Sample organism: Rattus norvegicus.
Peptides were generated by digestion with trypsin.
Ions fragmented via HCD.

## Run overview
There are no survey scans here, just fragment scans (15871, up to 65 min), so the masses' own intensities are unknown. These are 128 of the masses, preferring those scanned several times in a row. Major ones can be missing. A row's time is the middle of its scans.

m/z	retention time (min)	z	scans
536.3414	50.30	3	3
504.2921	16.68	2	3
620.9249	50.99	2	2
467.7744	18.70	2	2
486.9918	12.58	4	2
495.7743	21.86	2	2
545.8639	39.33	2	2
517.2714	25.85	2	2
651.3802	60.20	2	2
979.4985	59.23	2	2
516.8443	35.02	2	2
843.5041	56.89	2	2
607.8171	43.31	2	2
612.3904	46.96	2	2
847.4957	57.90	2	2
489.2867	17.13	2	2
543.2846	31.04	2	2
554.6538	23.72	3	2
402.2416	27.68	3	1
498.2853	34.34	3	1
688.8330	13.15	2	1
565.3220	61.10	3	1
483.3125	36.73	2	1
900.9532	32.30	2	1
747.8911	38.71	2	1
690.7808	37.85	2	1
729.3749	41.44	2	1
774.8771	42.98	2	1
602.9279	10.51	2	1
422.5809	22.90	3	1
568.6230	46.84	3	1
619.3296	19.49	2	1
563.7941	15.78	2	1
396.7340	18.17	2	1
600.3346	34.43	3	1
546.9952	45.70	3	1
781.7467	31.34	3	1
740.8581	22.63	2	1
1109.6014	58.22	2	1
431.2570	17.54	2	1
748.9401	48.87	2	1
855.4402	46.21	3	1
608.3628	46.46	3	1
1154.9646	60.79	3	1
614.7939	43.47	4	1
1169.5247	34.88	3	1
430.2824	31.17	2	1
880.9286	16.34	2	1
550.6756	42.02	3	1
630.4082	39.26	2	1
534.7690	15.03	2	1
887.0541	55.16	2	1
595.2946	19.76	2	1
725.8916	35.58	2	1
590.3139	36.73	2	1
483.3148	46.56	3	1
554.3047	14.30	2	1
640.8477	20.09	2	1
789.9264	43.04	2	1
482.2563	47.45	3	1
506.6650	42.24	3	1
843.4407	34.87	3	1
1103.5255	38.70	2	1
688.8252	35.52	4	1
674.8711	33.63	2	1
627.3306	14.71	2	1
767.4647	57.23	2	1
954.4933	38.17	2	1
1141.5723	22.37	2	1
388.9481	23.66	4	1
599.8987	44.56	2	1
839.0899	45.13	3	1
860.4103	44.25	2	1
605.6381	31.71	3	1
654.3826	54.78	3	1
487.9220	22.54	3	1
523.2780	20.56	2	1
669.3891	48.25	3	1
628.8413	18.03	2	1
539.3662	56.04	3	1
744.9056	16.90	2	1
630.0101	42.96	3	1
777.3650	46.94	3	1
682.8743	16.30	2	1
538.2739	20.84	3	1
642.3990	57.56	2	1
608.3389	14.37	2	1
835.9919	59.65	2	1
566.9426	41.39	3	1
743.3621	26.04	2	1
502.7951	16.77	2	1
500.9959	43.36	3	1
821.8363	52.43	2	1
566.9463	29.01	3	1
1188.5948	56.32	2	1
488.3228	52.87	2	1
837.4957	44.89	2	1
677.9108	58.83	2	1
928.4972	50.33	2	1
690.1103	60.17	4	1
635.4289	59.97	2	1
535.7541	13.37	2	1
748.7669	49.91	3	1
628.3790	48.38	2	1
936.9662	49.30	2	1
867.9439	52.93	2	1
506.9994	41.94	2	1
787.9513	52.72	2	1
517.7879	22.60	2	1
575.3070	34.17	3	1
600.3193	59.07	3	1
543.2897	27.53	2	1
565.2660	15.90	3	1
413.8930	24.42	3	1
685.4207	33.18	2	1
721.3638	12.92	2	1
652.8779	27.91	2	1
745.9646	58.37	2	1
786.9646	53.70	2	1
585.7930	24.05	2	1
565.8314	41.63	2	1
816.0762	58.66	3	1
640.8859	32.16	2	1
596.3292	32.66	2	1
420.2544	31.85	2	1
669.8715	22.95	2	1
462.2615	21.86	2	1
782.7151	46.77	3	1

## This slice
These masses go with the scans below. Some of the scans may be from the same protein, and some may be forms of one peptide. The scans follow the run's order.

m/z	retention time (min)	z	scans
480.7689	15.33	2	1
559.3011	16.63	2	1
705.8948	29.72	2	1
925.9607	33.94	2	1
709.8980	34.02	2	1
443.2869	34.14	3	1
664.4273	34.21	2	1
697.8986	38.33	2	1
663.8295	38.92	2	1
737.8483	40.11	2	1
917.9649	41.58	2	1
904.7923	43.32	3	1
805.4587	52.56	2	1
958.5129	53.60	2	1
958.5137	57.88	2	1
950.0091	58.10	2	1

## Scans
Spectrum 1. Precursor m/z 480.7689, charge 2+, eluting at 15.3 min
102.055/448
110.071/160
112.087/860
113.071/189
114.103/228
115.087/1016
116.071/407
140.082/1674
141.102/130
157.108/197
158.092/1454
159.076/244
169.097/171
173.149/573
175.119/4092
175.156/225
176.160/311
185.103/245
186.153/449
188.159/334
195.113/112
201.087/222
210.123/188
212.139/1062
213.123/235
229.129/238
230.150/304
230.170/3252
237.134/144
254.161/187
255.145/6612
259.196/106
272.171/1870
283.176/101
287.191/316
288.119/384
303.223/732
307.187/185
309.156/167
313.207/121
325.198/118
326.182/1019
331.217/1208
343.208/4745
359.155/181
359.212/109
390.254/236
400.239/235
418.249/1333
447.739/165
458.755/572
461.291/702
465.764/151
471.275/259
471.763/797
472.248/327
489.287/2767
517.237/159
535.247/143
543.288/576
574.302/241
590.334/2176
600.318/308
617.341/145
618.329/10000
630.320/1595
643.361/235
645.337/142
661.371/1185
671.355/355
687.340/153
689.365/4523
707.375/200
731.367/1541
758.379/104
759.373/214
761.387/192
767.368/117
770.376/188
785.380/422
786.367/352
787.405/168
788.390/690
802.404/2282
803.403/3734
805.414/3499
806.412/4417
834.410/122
Labelled peaks:
- y1 +R, 175.119
- y2 +P, 272.171
- y3 +A, 343.208
- y4 +E, 472.248
- y5 +A, 543.288
- y6 +S, 630.320
- b1 +[TMT6plex]-T, 331.217
- b2 +S, 418.249
- b3 +A, 489.287
- b4 +E, 618.329
- b5 +A, 689.365
- y1-H2O, 157.108
- y1-NH3, 158.092
- y2-H2O, 254.161
- y2-NH3, 255.145
- y3-H2O, 325.198
- y3-NH3, 326.182
- b2-H2O, 400.239
- b3-H2O, 471.275
- b4-H2O, 600.318
- b5-H2O, 671.355
- a1, 303.223
- a2, 390.254
- a3, 461.291
- a4, 590.334
- a5, 661.371
- precursor-H2O^2+, 471.763
- int. AP-CO, 141.102
- int. SA, 159.076
- int. AP, 169.097
- int. AE, 201.087
- int. SAE, 288.119
- int. SAEA, 359.155
- immonium E, 102.055
- immonium R-NH3, 112.087
- cleaved tag, 230.170
Top candidate: [TMT6plex]-TSAEAPR
Probability: 0.99
Other possibilities: -
Protein: TBC1 domain family member 5 (Tbc1d5, A0A0G2K712)

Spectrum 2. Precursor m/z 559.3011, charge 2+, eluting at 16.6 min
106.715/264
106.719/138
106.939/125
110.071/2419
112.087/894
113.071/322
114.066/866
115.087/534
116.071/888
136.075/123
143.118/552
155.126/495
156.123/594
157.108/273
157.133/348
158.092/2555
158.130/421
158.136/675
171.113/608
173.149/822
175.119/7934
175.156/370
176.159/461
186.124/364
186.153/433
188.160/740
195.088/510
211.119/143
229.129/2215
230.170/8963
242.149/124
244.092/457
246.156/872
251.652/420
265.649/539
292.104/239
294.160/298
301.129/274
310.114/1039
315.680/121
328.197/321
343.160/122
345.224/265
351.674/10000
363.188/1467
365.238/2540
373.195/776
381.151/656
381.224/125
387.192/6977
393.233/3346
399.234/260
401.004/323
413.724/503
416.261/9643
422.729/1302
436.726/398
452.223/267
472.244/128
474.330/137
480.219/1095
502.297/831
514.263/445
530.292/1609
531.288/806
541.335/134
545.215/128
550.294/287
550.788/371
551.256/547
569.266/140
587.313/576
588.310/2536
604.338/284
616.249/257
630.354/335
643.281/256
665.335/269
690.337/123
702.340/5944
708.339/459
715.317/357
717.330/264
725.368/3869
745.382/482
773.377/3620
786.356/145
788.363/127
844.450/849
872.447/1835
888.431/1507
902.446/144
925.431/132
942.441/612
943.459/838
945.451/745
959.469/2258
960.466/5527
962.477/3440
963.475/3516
Labelled peaks:
- y1 +R, 175.119
- y2 +A, 246.156
- y3 +V, 345.224
- y4 +A, 416.261
- y5 +D, 531.288
- y6 +G, 588.310
- y7 +H, 725.368
- y7^2+, 363.188
- b1 +[TMT6plex]-Y, 393.233
- b2 +H, 530.292
- b3 +G, 587.313
- b4 +D, 702.340
- b4^2+, 351.674
- b5 +A, 773.377
- b5^2+, 387.192
- b6 +V, 872.447
- b6^2+, 436.726
- b7^2+ +A, 472.244
- y1-H2O, 157.108
- y1-NH3, 158.092
- y2-NH3, 229.129
- y3-NH3, 328.197
- y4-NH3, 399.234
- y5-NH3, 514.263
- y7-NH3, 708.339
- a1, 365.238
- a2, 502.297
- a5, 745.382
- a6, 844.450
- precursor-H2O^2+, 550.294
- precursor-NH3^2+, 550.788
- int. AV-CO, 143.118
- int. AV, 171.113
- int. HG, 195.088
- int. AVA, 242.149
- int. GDA, 244.092
- int. HGD, 310.114
- int. GDAV, 343.160
- int. HGDA, 381.151
- immonium H, 110.071
- immonium R-NH3, 112.087
- immonium Y, 136.075
- cleaved tag, 230.170
Top candidate: [TMT6plex]-YHGDAVAR
Probability: 0.99
Other possibilities: -
Protein: Methylcrotonoyl-CoA carboxylase beta chain, mitochondrial (Mccc2, Q5XIT9)

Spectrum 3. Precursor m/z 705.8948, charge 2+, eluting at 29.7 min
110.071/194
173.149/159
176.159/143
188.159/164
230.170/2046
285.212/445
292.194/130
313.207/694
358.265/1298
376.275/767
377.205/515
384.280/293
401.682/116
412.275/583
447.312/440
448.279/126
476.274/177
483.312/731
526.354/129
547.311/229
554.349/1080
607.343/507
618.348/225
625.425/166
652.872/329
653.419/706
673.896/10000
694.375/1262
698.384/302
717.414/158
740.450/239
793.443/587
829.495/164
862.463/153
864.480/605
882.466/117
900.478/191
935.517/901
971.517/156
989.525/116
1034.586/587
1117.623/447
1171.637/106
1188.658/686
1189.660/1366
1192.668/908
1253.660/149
Labelled peaks:
- y1 +K[TMT6plex], 376.275
- y2 +A, 447.312
- y3 +C[Carbamidomethyl], 607.343
- y4 +S, 694.375
- y5 +V, 793.443
- y6 +A, 864.480
- y7 +A, 935.517
- y8 +V, 1034.586
- b1 +[TMT6plex]-M[Oxidation], 377.205
- b2 +V, 476.274
- b3 +A, 547.311
- b4 +A, 618.348
- b5 +V, 717.414
- y1-H2O, 358.265
- b2-CH4SO, 412.275
- b3-CH4SO, 483.312
- b4-CH4SO, 554.349
- b5-CH4SO, 653.419
- b6-CH4SO, 740.450
- b7-CH4SO, 900.478
- b8-CH4SO, 971.517
- a2, 448.279
- precursor-CH4SO^2+, 673.896
- cleaved tag, 230.170
Top candidate: [TMT6plex]-M[Oxidation]VAAVSC[Carbamidomethyl]AK[TMT6plex]
Probability: 0.99
Other possibilities: -
Protein: Methylcrotonoyl-CoA carboxylase beta chain, mitochondrial (Mccc2, Q5XIT9)

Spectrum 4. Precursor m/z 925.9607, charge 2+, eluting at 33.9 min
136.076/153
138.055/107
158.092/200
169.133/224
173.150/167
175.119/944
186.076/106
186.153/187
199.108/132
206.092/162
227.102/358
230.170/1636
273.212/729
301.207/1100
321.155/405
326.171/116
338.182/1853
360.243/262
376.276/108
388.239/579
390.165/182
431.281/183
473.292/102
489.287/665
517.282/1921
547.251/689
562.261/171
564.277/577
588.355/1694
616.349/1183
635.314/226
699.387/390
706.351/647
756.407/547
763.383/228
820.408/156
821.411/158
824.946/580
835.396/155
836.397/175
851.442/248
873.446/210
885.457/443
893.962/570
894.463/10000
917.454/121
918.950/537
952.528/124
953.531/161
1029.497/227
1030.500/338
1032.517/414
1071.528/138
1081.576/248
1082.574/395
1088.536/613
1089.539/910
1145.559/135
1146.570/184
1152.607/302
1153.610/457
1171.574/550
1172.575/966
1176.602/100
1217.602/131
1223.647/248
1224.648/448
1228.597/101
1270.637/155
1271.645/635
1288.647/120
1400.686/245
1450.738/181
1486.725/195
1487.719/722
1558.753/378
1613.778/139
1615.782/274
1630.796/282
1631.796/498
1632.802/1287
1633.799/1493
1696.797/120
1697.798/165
Labelled peaks:
- y1 +R, 175.119
- y2 +Y, 338.182
- y4 +PE, 564.277
- y5 +A, 635.314
- y6 +A, 706.351
- y7 +E, 835.396
- y10 +GPV, 1088.536
- b1 +[TMT6plex]-A, 301.207
- b2 +S, 388.239
- b3 +E, 517.282
- b4 +V, 616.349
- b5 +M[Oxidation], 763.383
- b6 +G, 820.408
- b7 +P, 917.454
- y1-NH3, 158.092
- y2-NH3, 321.155
- y4-NH3, 547.251
- y11-CH4SO, 1171.574
- y12-CH4SO, 1270.637
- y14-CH4SO, 1486.725
- b5-CH4SO, 699.387
- b6-CH4SO, 756.407
- b8-CH4SO, 952.528
- b9-CH4SO, 1081.576
- b10-CH4SO, 1152.607
- b11-CH4SO, 1223.647
- a1, 273.212
- a2, 360.243
- a3, 489.287
- a4, 588.355
- precursor-CH4SO^2+, 893.962
- int. PVE, 326.171
- int. PEY, 390.165
- immonium Y, 136.076
- cleaved tag, 230.170
- b6 isotope, 821.411
Top candidate: [TMT6plex]-ASEVM[Oxidation]GPVEAAPEYR
Probability: 0.99
Other possibilities: -
Protein: U4/U6 small nuclear ribonucleoprotein Prp31 (Prpf31, A6KS26)

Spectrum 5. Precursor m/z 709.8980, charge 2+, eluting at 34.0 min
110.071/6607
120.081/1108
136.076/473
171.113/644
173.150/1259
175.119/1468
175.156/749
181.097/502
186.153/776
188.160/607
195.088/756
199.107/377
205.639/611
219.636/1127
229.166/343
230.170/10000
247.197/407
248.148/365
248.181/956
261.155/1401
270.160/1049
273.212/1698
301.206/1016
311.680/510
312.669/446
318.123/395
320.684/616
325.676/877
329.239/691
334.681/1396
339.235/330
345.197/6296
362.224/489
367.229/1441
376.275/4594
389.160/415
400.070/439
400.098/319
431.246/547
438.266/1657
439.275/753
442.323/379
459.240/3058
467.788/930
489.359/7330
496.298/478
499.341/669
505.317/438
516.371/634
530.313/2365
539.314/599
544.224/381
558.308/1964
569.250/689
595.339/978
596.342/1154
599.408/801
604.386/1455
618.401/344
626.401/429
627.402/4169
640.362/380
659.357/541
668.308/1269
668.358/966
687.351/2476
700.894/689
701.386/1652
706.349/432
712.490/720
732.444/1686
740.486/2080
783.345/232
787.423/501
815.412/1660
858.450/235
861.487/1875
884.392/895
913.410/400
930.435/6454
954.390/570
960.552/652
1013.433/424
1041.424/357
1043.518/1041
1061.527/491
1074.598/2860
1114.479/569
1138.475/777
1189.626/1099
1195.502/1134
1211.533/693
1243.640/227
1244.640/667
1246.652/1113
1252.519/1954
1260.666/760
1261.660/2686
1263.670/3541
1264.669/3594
Labelled peaks:
- y1 +K[TMT6plex], 376.275
- y2 +L, 489.359
- y3 +D, 604.386
- y4 +Q, 732.444
- y5 +E, 861.487
- y5^2+, 431.246
- y6 +V, 960.552
- y7 +N, 1074.598
- b1 +[TMT6plex]-N[Deamidated], 345.197
- b2 +N, 459.240
- b3 +V, 558.308
- b4 +E, 687.351
- b5 +Q, 815.412
- b6 +D, 930.435
- b7 +L, 1043.518
- b6-NH3, 913.410
- a3, 530.313
- a4, 659.357
- precursor-H2O^2+, 700.894
- precursor-NH3^2+, 701.386
- cleaved tag, 230.170
Top candidate: [TMT6plex]-N[Deamidated]NVEQDLK[TMT6plex]
Probability: 0.99
Other possibilities: -
Protein: Epidermal growth factor receptor pathway substrate 15 (Eps15, A0A8I5YC99)

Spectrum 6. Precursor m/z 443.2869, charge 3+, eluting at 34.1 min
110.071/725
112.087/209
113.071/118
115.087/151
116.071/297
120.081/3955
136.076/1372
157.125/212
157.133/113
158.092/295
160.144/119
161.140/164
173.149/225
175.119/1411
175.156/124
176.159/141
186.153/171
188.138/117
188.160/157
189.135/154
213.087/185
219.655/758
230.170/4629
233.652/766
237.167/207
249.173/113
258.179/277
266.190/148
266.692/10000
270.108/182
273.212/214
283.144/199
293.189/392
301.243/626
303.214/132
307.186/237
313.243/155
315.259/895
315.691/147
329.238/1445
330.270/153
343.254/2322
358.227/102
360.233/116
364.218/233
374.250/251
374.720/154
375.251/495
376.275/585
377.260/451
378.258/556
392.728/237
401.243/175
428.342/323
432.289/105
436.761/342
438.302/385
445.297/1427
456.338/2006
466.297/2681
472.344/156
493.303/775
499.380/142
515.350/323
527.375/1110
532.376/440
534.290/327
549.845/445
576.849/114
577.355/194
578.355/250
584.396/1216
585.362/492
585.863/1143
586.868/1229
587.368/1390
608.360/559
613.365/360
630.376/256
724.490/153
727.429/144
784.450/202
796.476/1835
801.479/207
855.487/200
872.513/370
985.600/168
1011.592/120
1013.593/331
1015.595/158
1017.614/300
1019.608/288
Labelled peaks:
- y1 +R, 175.119
- y2 +K[TMT6plex], 532.376
- y2^2+, 266.692
- y5 +GPD, 801.479
- y5^2+, 401.243
- y6 +A, 872.513
- y6^2+, 436.761
- y7 +I, 985.600
- y7^2+, 493.303
- b1 +[TMT6plex]-L, 343.254
- b2 +I, 456.338
- b3 +A, 527.375
- b4 +G, 584.396
- b6 +PD, 796.476
- y1-NH3, 158.092
- y2-NH3, 515.350
- y2-NH3^2+, 258.179
- y3-NH3, 630.376
- y3-NH3^2+, 315.691
- y4-NH3, 727.429
- y4-NH3^2+, 364.218
- y5-NH3, 784.450
- y5-NH3^2+, 392.728
- y6-NH3, 855.487
- a1, 315.259
- a2, 428.342
- a3, 499.380
- int. PD, 213.087
- int. GPD, 270.108
- immonium R-NH3, 112.087
- cleaved tag, 230.170
Top candidate: [TMT6plex]-LIAGPDK[TMT6plex]R
Probability: 0.99
Other possibilities: -
Protein: Nicotinate phosphoribosyltransferase (Naprt, Q6XQN1)

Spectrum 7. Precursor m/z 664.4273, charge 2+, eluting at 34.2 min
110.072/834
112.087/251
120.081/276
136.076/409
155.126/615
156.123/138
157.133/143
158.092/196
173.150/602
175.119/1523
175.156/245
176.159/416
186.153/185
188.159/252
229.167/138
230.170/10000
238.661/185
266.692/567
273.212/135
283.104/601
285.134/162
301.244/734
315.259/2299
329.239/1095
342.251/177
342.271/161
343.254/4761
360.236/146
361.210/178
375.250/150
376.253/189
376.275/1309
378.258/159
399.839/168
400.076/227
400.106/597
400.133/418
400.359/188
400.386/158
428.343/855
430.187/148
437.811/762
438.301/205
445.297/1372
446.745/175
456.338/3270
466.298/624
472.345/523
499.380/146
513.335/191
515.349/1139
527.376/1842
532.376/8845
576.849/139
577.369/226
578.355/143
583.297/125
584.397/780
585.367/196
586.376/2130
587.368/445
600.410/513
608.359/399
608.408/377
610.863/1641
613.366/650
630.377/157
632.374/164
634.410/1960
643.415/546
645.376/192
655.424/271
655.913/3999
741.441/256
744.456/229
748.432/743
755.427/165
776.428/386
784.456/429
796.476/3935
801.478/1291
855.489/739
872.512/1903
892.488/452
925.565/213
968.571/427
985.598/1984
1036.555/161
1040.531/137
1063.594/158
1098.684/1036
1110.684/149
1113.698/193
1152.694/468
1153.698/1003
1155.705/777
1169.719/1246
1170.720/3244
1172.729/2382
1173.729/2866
The same neutral mass as scan 6, at another charge and at about the same time. The peaks in common include scan 6's b3, b4, b6, y1, y2, y5, y6 and y7.
Labelled peaks:
- y1 +R, 175.119
- y2 +K[TMT6plex], 532.376
- y4 +PD, 744.456
- y5 +G, 801.478
- y6 +A, 872.512
- y7 +I, 985.598
- b1 +[TMT6plex]-L, 343.254
- b2 +I, 456.338
- b3 +A, 527.376
- b4 +G, 584.397
- b6 +PD, 796.476
- b7^2+ +K[TMT6plex], 577.369
- y1-NH3, 158.092
- y2-NH3, 515.349
- y3-NH3, 630.377
- y5-NH3, 784.456
- y6-NH3, 855.489
- y7-NH3, 968.571
- a1, 315.259
- a2, 428.343
- a3, 499.380
- precursor-H2O^2+, 655.424
- precursor-NH3^2+, 655.913
- immonium R-NH3, 112.087
- cleaved tag, 230.170
Top candidate: [TMT6plex]-LIAGPDK[TMT6plex]R
Probability: 0.99
Other possibilities: -
Protein: Nicotinate phosphoribosyltransferase (Naprt, Q6XQN1)

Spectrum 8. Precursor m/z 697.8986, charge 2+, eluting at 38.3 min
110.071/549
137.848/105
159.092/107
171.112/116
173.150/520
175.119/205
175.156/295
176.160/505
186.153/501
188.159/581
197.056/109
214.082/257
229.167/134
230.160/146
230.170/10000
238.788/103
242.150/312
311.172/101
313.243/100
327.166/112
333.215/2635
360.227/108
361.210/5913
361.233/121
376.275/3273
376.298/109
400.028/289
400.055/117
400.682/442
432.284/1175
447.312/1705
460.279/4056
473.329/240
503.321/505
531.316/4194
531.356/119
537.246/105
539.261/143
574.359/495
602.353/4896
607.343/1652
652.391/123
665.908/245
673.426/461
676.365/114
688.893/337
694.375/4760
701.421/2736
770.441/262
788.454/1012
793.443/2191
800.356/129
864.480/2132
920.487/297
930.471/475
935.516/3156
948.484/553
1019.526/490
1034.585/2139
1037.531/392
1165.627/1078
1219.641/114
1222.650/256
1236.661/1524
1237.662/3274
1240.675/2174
Relative to scan 3, the neutral mass is about 15.99 Da lighter. Recurring here: that scan's y1, y2, y3, y4, y5, y6, y7 and y8. Moved by the same mass: scan 3's b1 to 361.210, b2 to 460.279, b3 to 531.316, b4 to 602.353, b5 to 701.421.
Labelled peaks:
- y1 +K[TMT6plex], 376.275
- y2 +A, 447.312
- y3 +C[Carbamidomethyl], 607.343
- y4 +S, 694.375
- y5 +V, 793.443
- y6 +A, 864.480
- y7 +A, 935.516
- y8 +V, 1034.585
- b1 +[TMT6plex]-M, 361.210
- b2 +V, 460.279
- b3 +A, 531.316
- b4 +A, 602.353
- b5 +V, 701.421
- b6 +S, 788.454
- b7 +C[Carbamidomethyl], 948.484
- b8 +A, 1019.526
- y4-H2O, 676.365
- b6-H2O, 770.441
- b7-H2O, 930.471
- a1, 333.215
- a2, 432.284
- a3, 503.321
- a4, 574.359
- a5, 673.426
- a7, 920.487
- precursor-H2O^2+, 688.893
- int. VA, 171.112
- int. VAA, 242.150
- cleaved tag, 230.170
Top candidate: [TMT6plex]-MVAAVSC[Carbamidomethyl]AK[TMT6plex]
Probability: 0.99
Other possibilities: -
Protein: Methylcrotonoyl-CoA carboxylase beta chain, mitochondrial (Mccc2, Q5XIT9)

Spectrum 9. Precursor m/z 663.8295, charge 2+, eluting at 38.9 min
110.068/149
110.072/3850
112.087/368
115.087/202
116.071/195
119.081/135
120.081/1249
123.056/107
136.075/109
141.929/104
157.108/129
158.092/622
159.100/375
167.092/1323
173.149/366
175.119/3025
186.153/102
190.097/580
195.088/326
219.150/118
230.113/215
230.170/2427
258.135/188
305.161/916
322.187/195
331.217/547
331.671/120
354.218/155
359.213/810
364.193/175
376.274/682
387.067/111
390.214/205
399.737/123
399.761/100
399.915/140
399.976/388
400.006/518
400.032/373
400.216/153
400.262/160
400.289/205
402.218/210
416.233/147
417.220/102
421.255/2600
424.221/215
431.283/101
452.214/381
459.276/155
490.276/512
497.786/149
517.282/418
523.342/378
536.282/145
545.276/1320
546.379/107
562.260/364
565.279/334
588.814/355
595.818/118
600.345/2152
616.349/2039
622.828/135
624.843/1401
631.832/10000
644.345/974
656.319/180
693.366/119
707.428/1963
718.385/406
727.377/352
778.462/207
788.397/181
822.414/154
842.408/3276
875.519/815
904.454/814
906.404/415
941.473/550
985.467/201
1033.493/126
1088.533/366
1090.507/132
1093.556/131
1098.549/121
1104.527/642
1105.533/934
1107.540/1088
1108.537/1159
Labelled peaks:
- y1 +R, 175.119
- y2 +F, 322.187
- y3 +V, 421.255
- y4 +D, 536.282
- b1 +[TMT6plex]-E, 359.213
- b2 +G, 416.233
- b3 +E, 545.276
- b4 +V, 644.345
- b6 +M[Oxidation]D, 906.404
- y1-H2O, 157.108
- y1-NH3, 158.092
- y2-NH3, 305.161
- y6-CH4SO, 718.385
- y8-CH4SO, 904.454
- b5-CH4SO, 727.377
- b6-CH4SO, 842.408
- b7-CH4SO, 941.473
- a1, 331.217
- a3, 517.282
- a4, 616.349
- precursor-CH4SO^2+, 631.832
- immonium R-NH3, 112.087
- immonium F, 120.081
- cleaved tag, 230.170
Top candidate: [TMT6plex]-EGEVM[Oxidation]DVFR
Probability: 0.99
Other possibilities: -
Protein: IKAROS family zinc finger 3 (Ikzf3, D3ZSW3)

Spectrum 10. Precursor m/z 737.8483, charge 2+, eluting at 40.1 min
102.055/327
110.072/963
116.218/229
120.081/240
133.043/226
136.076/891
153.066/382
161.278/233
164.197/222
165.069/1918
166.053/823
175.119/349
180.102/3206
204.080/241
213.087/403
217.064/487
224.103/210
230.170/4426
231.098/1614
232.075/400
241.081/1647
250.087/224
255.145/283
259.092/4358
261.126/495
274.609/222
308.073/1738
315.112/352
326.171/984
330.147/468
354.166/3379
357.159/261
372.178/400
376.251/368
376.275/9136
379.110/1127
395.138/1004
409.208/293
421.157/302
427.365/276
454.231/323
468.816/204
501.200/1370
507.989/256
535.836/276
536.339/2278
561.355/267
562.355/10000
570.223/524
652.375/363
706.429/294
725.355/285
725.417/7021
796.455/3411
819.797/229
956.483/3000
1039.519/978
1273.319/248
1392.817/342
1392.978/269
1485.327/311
Labelled peaks: no assignments
Top candidate: no reliable match

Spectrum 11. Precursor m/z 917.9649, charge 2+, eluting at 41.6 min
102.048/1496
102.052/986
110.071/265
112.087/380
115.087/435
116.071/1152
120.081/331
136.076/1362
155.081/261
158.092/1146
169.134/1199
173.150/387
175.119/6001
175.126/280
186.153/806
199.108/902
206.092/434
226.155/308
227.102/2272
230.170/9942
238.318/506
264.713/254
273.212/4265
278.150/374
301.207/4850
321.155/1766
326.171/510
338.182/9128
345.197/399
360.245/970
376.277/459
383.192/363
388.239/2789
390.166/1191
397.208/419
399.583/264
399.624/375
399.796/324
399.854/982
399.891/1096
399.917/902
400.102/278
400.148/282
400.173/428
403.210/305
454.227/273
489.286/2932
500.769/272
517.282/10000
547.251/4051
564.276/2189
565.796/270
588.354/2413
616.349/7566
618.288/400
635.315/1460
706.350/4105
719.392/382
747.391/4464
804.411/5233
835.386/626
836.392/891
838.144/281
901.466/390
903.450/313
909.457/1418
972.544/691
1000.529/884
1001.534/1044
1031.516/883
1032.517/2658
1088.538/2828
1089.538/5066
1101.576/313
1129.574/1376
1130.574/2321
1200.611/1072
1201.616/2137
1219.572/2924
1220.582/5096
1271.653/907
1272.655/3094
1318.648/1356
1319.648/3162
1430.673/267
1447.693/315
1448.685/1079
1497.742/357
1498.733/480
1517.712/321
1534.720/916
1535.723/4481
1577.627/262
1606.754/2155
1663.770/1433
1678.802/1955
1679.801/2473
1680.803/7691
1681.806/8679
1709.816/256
Against scan 4, the neutral mass is about 15.99 Da lighter. The peaks in common include scan 4's b4, y1, y2, y4, y5, y6, y7 and y10. Moved by the same mass: that scan's b5 to 747.391, b6 to 804.411, b7 to 901.466.
Labelled peaks:
- y1 +R, 175.119
- y2 +Y, 338.182
- y4 +PE, 564.276
- y5 +A, 635.315
- y6 +A, 706.350
- y7 +E, 835.386
- y9 +PV, 1031.516
- y10 +G, 1088.538
- y11 +M, 1219.572
- y12 +V, 1318.648
- y13 +E, 1447.693
- y14 +S, 1534.720
- b1 +[TMT6plex]-A, 301.207
- b2 +S, 388.239
- b3 +E, 517.282
- b4 +V, 616.349
- b5 +M, 747.391
- b6 +G, 804.411
- b7 +P, 901.466
- b8 +V, 1000.529
- b9 +E, 1129.574
- b10 +A, 1200.611
- b11 +A, 1271.653
- b13 +PE, 1497.742
- y1-NH3, 158.092
- y2-NH3, 321.155
- y4-NH3, 547.251
- y5-NH3, 618.288
- y13-NH3, 1430.673
- a1, 273.212
- a2, 360.245
- a3, 489.286
- a4, 588.354
- a5, 719.392
- a8, 972.544
- a9, 1101.576
- precursor-NH3^2+, 909.457
- int. GP, 155.081
- int. PE-CO, 199.108
- int. PE, 227.102
- int. PVE, 326.171
- int. GPVE, 383.192
- int. PEY, 390.166
- int. PVEA, 397.208
- immonium R-NH3, 112.087
- immonium Y, 136.076
- cleaved tag, 230.170
- b8 isotope, 1001.534
- b13 isotope, 1498.733
Top candidate: [TMT6plex]-ASEVMGPVEAAPEYR
Probability: 0.99
Other possibilities: -
Protein: U4/U6 small nuclear ribonucleoprotein Prp31 (Prpf31, A6KS26)

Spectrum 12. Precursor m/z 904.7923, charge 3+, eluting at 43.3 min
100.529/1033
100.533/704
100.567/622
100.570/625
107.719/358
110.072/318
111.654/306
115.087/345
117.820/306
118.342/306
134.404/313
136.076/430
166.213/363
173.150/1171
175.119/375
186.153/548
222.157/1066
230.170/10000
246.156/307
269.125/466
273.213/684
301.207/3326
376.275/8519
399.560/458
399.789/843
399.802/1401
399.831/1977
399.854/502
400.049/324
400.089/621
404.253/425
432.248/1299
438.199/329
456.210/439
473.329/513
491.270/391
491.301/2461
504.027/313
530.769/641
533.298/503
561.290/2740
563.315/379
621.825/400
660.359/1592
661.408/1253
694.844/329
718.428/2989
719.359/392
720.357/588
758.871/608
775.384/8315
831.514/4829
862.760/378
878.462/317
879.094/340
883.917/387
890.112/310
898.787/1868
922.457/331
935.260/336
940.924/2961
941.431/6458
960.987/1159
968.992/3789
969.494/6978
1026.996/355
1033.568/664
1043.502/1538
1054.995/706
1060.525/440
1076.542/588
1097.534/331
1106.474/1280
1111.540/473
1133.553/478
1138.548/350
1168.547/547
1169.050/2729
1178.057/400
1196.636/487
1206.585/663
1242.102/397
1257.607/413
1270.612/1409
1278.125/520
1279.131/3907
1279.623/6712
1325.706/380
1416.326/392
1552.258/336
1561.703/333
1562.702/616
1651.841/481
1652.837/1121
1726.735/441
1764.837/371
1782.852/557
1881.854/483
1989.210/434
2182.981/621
Labelled peaks:
- y1 +K[TMT6plex], 376.275
- y2 +D, 491.301
- y2^2+, 246.156
- y4 +GL, 661.408
- y5 +G, 718.428
- y6 +I, 831.514
- y8 +SD, 1033.568
- y9 +Y, 1196.636
- y13, 1652.837
- y15^2+ +ER, 969.494
- y16^2+ +D, 1026.996
- y17^2+ +V, 1076.542
- y19^2+ +ME, 1206.585
- b1 +[TMT6plex]-A, 301.207
- b2 +M, 432.248
- b3 +E, 561.290
- b4 +V, 660.359
- b5 +D, 775.384
- b7 +ER, 1060.525
- b7^2+, 530.769
- b11^2+, 758.871
- b13^2+ +YS, 883.917
- b14 +D, 1881.854
- b14^2+, 941.431
- b17^2+ +IGG, 1054.995
- b18^2+ +L, 1111.540
- b19^2+ +D, 1169.050
- y11-NH3^2+, 719.359
- y15-NH3^2+, 960.987
- b7-NH3, 1043.502
- a1, 273.213
- a2, 404.253
- a3, 533.298
- precursor-H2O^3+, 898.787
- immonium Y, 136.076
- cleaved tag, 230.170
Top candidate: [TMT6plex]-AMEVDERPTEQ[Deamidated]YSDIGGLDK[TMT6plex]
Probability: 0.70
Other possibilities: [TMT6plex]-AMEVDERPTEQYSDIGGLDK[TMT6plex] selected as M+1 (prob. 0.05)
Protein: 26S proteasome regulatory subunit 6A (Psmc3, Q63569), if the peptide is right

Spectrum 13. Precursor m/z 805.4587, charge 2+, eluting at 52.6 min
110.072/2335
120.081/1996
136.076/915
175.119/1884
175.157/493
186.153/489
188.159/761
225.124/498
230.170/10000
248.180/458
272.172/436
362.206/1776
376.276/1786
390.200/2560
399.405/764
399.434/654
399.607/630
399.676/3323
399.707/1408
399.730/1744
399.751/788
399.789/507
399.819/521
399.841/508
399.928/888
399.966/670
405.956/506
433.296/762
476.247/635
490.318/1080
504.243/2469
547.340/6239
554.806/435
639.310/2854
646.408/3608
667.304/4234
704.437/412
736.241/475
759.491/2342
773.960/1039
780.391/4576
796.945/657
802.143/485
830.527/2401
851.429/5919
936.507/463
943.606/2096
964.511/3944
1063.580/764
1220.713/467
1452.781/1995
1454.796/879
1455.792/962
Labelled peaks:
- y1 +K[TMT6plex], 376.276
- y2 +G, 433.296
- y3 +G, 490.318
- y4 +G, 547.340
- y5 +V, 646.408
- y6 +L, 759.491
- y7 +A, 830.527
- y8 +L, 943.606
- y10 +NY, 1220.713
- b1 +[TMT6plex]-C[Carbamidomethyl], 390.200
- b2 +N, 504.243
- b3 +Y, 667.304
- b4 +L, 780.391
- b5 +A, 851.429
- b6 +L, 964.511
- b7 +V, 1063.580
- a1, 362.206
- a2, 476.247
- a3, 639.310
- precursor-NH3^2+, 796.945
- immonium Y, 136.076
- cleaved tag, 230.170
Top candidate: [TMT6plex]-C[Carbamidomethyl]NYLALVGGGK[TMT6plex]
Probability: 0.99
Other possibilities: -
Protein: WD repeat domain phosphoinositide-interacting protein 3 (Wdr45b, Q2MCP5)

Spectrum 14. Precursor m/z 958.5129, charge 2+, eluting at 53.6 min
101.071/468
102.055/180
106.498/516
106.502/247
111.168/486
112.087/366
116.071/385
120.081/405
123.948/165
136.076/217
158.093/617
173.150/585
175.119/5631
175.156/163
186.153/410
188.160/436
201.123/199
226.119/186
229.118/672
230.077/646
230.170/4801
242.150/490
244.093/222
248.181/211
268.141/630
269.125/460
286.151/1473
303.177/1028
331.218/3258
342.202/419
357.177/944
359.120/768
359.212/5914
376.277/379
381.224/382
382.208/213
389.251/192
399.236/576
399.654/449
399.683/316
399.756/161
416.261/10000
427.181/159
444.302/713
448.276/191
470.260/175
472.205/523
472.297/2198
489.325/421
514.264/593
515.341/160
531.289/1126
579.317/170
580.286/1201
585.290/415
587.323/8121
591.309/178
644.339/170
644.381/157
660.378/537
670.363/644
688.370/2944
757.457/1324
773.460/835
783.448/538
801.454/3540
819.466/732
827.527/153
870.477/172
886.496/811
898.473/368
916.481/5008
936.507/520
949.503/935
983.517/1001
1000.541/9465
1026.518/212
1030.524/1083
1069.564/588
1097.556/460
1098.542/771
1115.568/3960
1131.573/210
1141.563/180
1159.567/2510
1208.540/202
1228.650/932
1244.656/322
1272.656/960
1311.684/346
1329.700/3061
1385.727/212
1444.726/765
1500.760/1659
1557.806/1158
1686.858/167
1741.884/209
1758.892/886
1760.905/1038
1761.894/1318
Labelled peaks:
- y1 +R, 175.119
- y2 +Q, 303.177
- y3 +L, 416.261
- y4 +D, 531.289
- y6 +II, 757.457
- y7 +E, 886.496
- y8 +N, 1000.541
- y9 +N[Deamidated], 1115.568
- y10 +L, 1228.650
- y11 +T, 1329.700
- y12 +D, 1444.726
- y13 +L, 1557.806
- b1 +[TMT6plex]-E, 359.212
- b2 +L, 472.297
- b3 +D, 587.323
- b4 +T, 688.370
- b5 +L, 801.454
- b6 +N[Deamidated], 916.481
- b7 +N, 1030.524
- b8 +E, 1159.567
- b9 +I, 1272.656
- b10 +I, 1385.727
- b11 +D, 1500.760
- y1-NH3, 158.093
- y2-NH3, 286.151
- y3-NH3, 399.236
- y4-NH3, 514.264
- y8-NH3, 983.517
- y9-H2O, 1097.556
- y9-NH3, 1098.542
- y11-H2O, 1311.684
- b4-H2O, 670.363
- b5-H2O, 783.448
- b6-H2O, 898.473
- b8-H2O, 1141.563
- a1, 331.218
- a2, 444.302
- a4, 660.378
- a5, 773.460
- a8, 1131.573
- a9, 1244.656
- precursor-H2O^2+, 949.503
- int. LD-CO, 201.123
- int. LD, 229.118
- int. N[Deamidated]N, 230.077
- int. LQ, 242.150
- int. NE, 244.093
- int. IID, 342.202
- int. NEI, 357.177
- int. N[Deamidated]NE, 359.120
- int. NEII, 470.260
- int. LN[Deamidated]NE, 472.205
- immonium Q, 101.071
- immonium E, 102.055
- immonium R-NH3, 112.087
- cleaved tag, 230.170
Top candidate: [TMT6plex]-ELDTLN[Deamidated]NEIIDLQR
Probability: 0.99
Other possibilities: -
Protein: Epidermal growth factor receptor pathway substrate 15 (Eps15, A0A8I5YC99)

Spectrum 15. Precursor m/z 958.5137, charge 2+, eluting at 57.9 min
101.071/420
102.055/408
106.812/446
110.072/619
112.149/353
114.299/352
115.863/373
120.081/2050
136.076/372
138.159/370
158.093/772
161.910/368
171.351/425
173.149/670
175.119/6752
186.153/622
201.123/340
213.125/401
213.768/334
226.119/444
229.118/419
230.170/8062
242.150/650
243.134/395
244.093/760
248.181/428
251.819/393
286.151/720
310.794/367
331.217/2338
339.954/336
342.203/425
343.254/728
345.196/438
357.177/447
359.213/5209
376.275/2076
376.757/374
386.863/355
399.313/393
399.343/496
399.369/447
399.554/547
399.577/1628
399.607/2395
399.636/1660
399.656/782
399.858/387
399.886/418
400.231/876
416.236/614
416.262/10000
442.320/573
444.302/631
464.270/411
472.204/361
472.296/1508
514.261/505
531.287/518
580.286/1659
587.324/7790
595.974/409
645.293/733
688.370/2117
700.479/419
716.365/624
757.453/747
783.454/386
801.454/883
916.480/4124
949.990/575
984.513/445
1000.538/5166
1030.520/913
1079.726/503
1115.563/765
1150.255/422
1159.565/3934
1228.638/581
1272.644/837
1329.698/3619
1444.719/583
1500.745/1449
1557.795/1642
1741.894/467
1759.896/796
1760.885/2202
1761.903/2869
Same precursor as scan 14, but 4 min later. The peaks in common include scan 14's y4, y6, y8, y9, y10, y11, y12 and y13.
Labelled peaks:
- y1 +R, 175.119
- y3 +LQ, 416.262
- y4 +D, 531.287
- y6 +II, 757.453
- y8 +NE, 1000.538
- y9 +N[Deamidated], 1115.563
- y10 +L, 1228.638
- y11 +T, 1329.698
- y12 +D, 1444.719
- y13 +L, 1557.795
- b1 +[TMT6plex]-E, 359.213
- b2 +L, 472.296
- b3 +D, 587.324
- b4 +T, 688.370
- b5 +L, 801.454
- b6 +N[Deamidated], 916.480
- b7 +N, 1030.520
- b8 +E, 1159.565
- b9 +I, 1272.644
- b11 +ID, 1500.745
- b13 +LQ, 1741.894
- y1-NH3, 158.093
- y2-NH3, 286.151
- y4-NH3, 514.261
- b5-H2O, 783.454
- a1, 331.217
- a2, 444.302
- precursor-NH3^2+, 949.990
- int. LD-CO, 201.123
- int. LD, 229.118
- int. LQ, 242.150
- int. EI, 243.134
- int. NE, 244.093
- int. IID, 342.203
- int. NEI, 357.177
- int. LN[Deamidated]NE, 472.204
- immonium Q, 101.071
- immonium E, 102.055
- cleaved tag, 230.170
Top candidate: [TMT6plex]-ELDTLN[Deamidated]NEIIDLQR
Probability: 0.99
Other possibilities: -
Protein: Epidermal growth factor receptor pathway substrate 15 (Eps15, A0A8I5YC99)

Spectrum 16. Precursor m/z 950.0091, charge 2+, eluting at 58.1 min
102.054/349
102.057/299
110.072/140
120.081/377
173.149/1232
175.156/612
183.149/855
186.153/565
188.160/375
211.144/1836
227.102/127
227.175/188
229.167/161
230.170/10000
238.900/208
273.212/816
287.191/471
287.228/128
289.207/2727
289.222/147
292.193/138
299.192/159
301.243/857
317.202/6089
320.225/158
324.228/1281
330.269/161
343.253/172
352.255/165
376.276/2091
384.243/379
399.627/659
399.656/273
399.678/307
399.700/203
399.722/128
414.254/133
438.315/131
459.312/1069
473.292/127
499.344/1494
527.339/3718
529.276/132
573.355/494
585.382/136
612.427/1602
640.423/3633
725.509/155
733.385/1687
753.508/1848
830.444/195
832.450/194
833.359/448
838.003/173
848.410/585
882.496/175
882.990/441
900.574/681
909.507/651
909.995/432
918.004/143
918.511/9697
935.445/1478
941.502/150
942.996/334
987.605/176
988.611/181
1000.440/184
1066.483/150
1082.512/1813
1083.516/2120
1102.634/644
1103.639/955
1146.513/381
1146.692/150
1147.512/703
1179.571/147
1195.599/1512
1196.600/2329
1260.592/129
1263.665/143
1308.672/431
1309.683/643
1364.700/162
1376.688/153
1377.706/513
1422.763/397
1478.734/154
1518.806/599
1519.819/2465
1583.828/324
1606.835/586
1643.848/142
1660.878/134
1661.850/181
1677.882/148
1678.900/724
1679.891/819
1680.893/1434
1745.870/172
Labelled peaks:
- y1 +K[TMT6plex], 376.276
- y7, 1146.513
- b1 +[TMT6plex]-S, 317.202
- b2 +P, 414.254
- b3 +L, 527.339
- b4 +I, 640.423
- b5 +I, 753.508
- b6 +F, 900.574
- b7 +S, 987.605
- b8 +D, 1102.634
- y2-CH4SO, 459.312
- y3-CH4SO, 573.355
- y4-CH4SO, 733.385
- y5-CH4SO, 848.410
- y6-CH4SO, 935.445
- y7-CH4SO, 1082.512
- y8-CH4SO, 1195.599
- a1, 289.207
- a3, 499.344
- a4, 612.427
- a5, 725.509
- precursor-CH4SO^2+, 918.004
- precursor-NH3^2+, 941.502
- int. PLI, 324.228
- immonium F, 120.081
- cleaved tag, 230.170
- b7 isotope, 988.611
- y7-CH4SO isotope, 1083.516
Top candidate: [TMT6plex]-SPLIIFSDC[Carbamidomethyl]NM[Oxidation]K[TMT6plex]
Probability: 0.99
Other possibilities: -
Protein: 4-trimethylaminobutyraldehyde dehydrogenase (Aldh9a1, Q9JLJ3)

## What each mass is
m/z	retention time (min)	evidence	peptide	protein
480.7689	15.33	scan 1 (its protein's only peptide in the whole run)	[TMT6plex]-TSAEAPR	Tbc1d5 (rests on one peptide)
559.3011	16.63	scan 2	[TMT6plex]-YHGDAVAR	Mccc2
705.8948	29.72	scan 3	[TMT6plex]-M[Oxidation]VAAVSC[Carbamidomethyl]AK[TMT6plex]	Mccc2
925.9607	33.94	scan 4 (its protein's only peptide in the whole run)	[TMT6plex]-ASEVM[Oxidation]GPVEAAPEYR	Prpf31 (rests on one peptide)
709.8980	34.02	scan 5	[TMT6plex]-N[Deamidated]NVEQDLK[TMT6plex]	Eps15
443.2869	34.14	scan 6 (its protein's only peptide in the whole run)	[TMT6plex]-LIAGPDK[TMT6plex]R	Naprt (rests on one peptide)
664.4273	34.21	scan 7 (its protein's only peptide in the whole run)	[TMT6plex]-LIAGPDK[TMT6plex]R	Naprt (rests on one peptide)
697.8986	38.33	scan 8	[TMT6plex]-MVAAVSC[Carbamidomethyl]AK[TMT6plex]	Mccc2
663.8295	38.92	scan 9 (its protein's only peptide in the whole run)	[TMT6plex]-EGEVM[Oxidation]DVFR	Ikzf3 (rests on one peptide)
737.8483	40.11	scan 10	not assigned	-
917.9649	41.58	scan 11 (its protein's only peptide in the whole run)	[TMT6plex]-ASEVMGPVEAAPEYR	Prpf31 (rests on one peptide)
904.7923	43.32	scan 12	[TMT6plex]-AMEVDERPTEQ[Deamidated]YSDIGGLDK[TMT6plex] (uncertain)	Psmc3, if the peptide is right
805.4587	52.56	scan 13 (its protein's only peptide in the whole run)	[TMT6plex]-C[Carbamidomethyl]NYLALVGGGK[TMT6plex]	Wdr45b (rests on one peptide)
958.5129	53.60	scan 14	[TMT6plex]-ELDTLN[Deamidated]NEIIDLQR	Eps15
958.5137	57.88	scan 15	[TMT6plex]-ELDTLN[Deamidated]NEIIDLQR	Eps15
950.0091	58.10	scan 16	[TMT6plex]-SPLIIFSDC[Carbamidomethyl]NM[Oxidation]K[TMT6plex]	Aldh9a1

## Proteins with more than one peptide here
- Scans 2, 3 and 8: 2 peptides of Methylcrotonoyl-CoA carboxylase beta chain, mitochondrial (Mccc2, Q5XIT9). These scans cover residues 23-30 and 425-433 of its 563 residues.
- Scans 5, 14 and 15: 2 peptides of Epidermal growth factor receptor pathway substrate 15 (Eps15, A0A8I5YC99). These scans cover residues 370-383 and 386-393 of its 933 residues.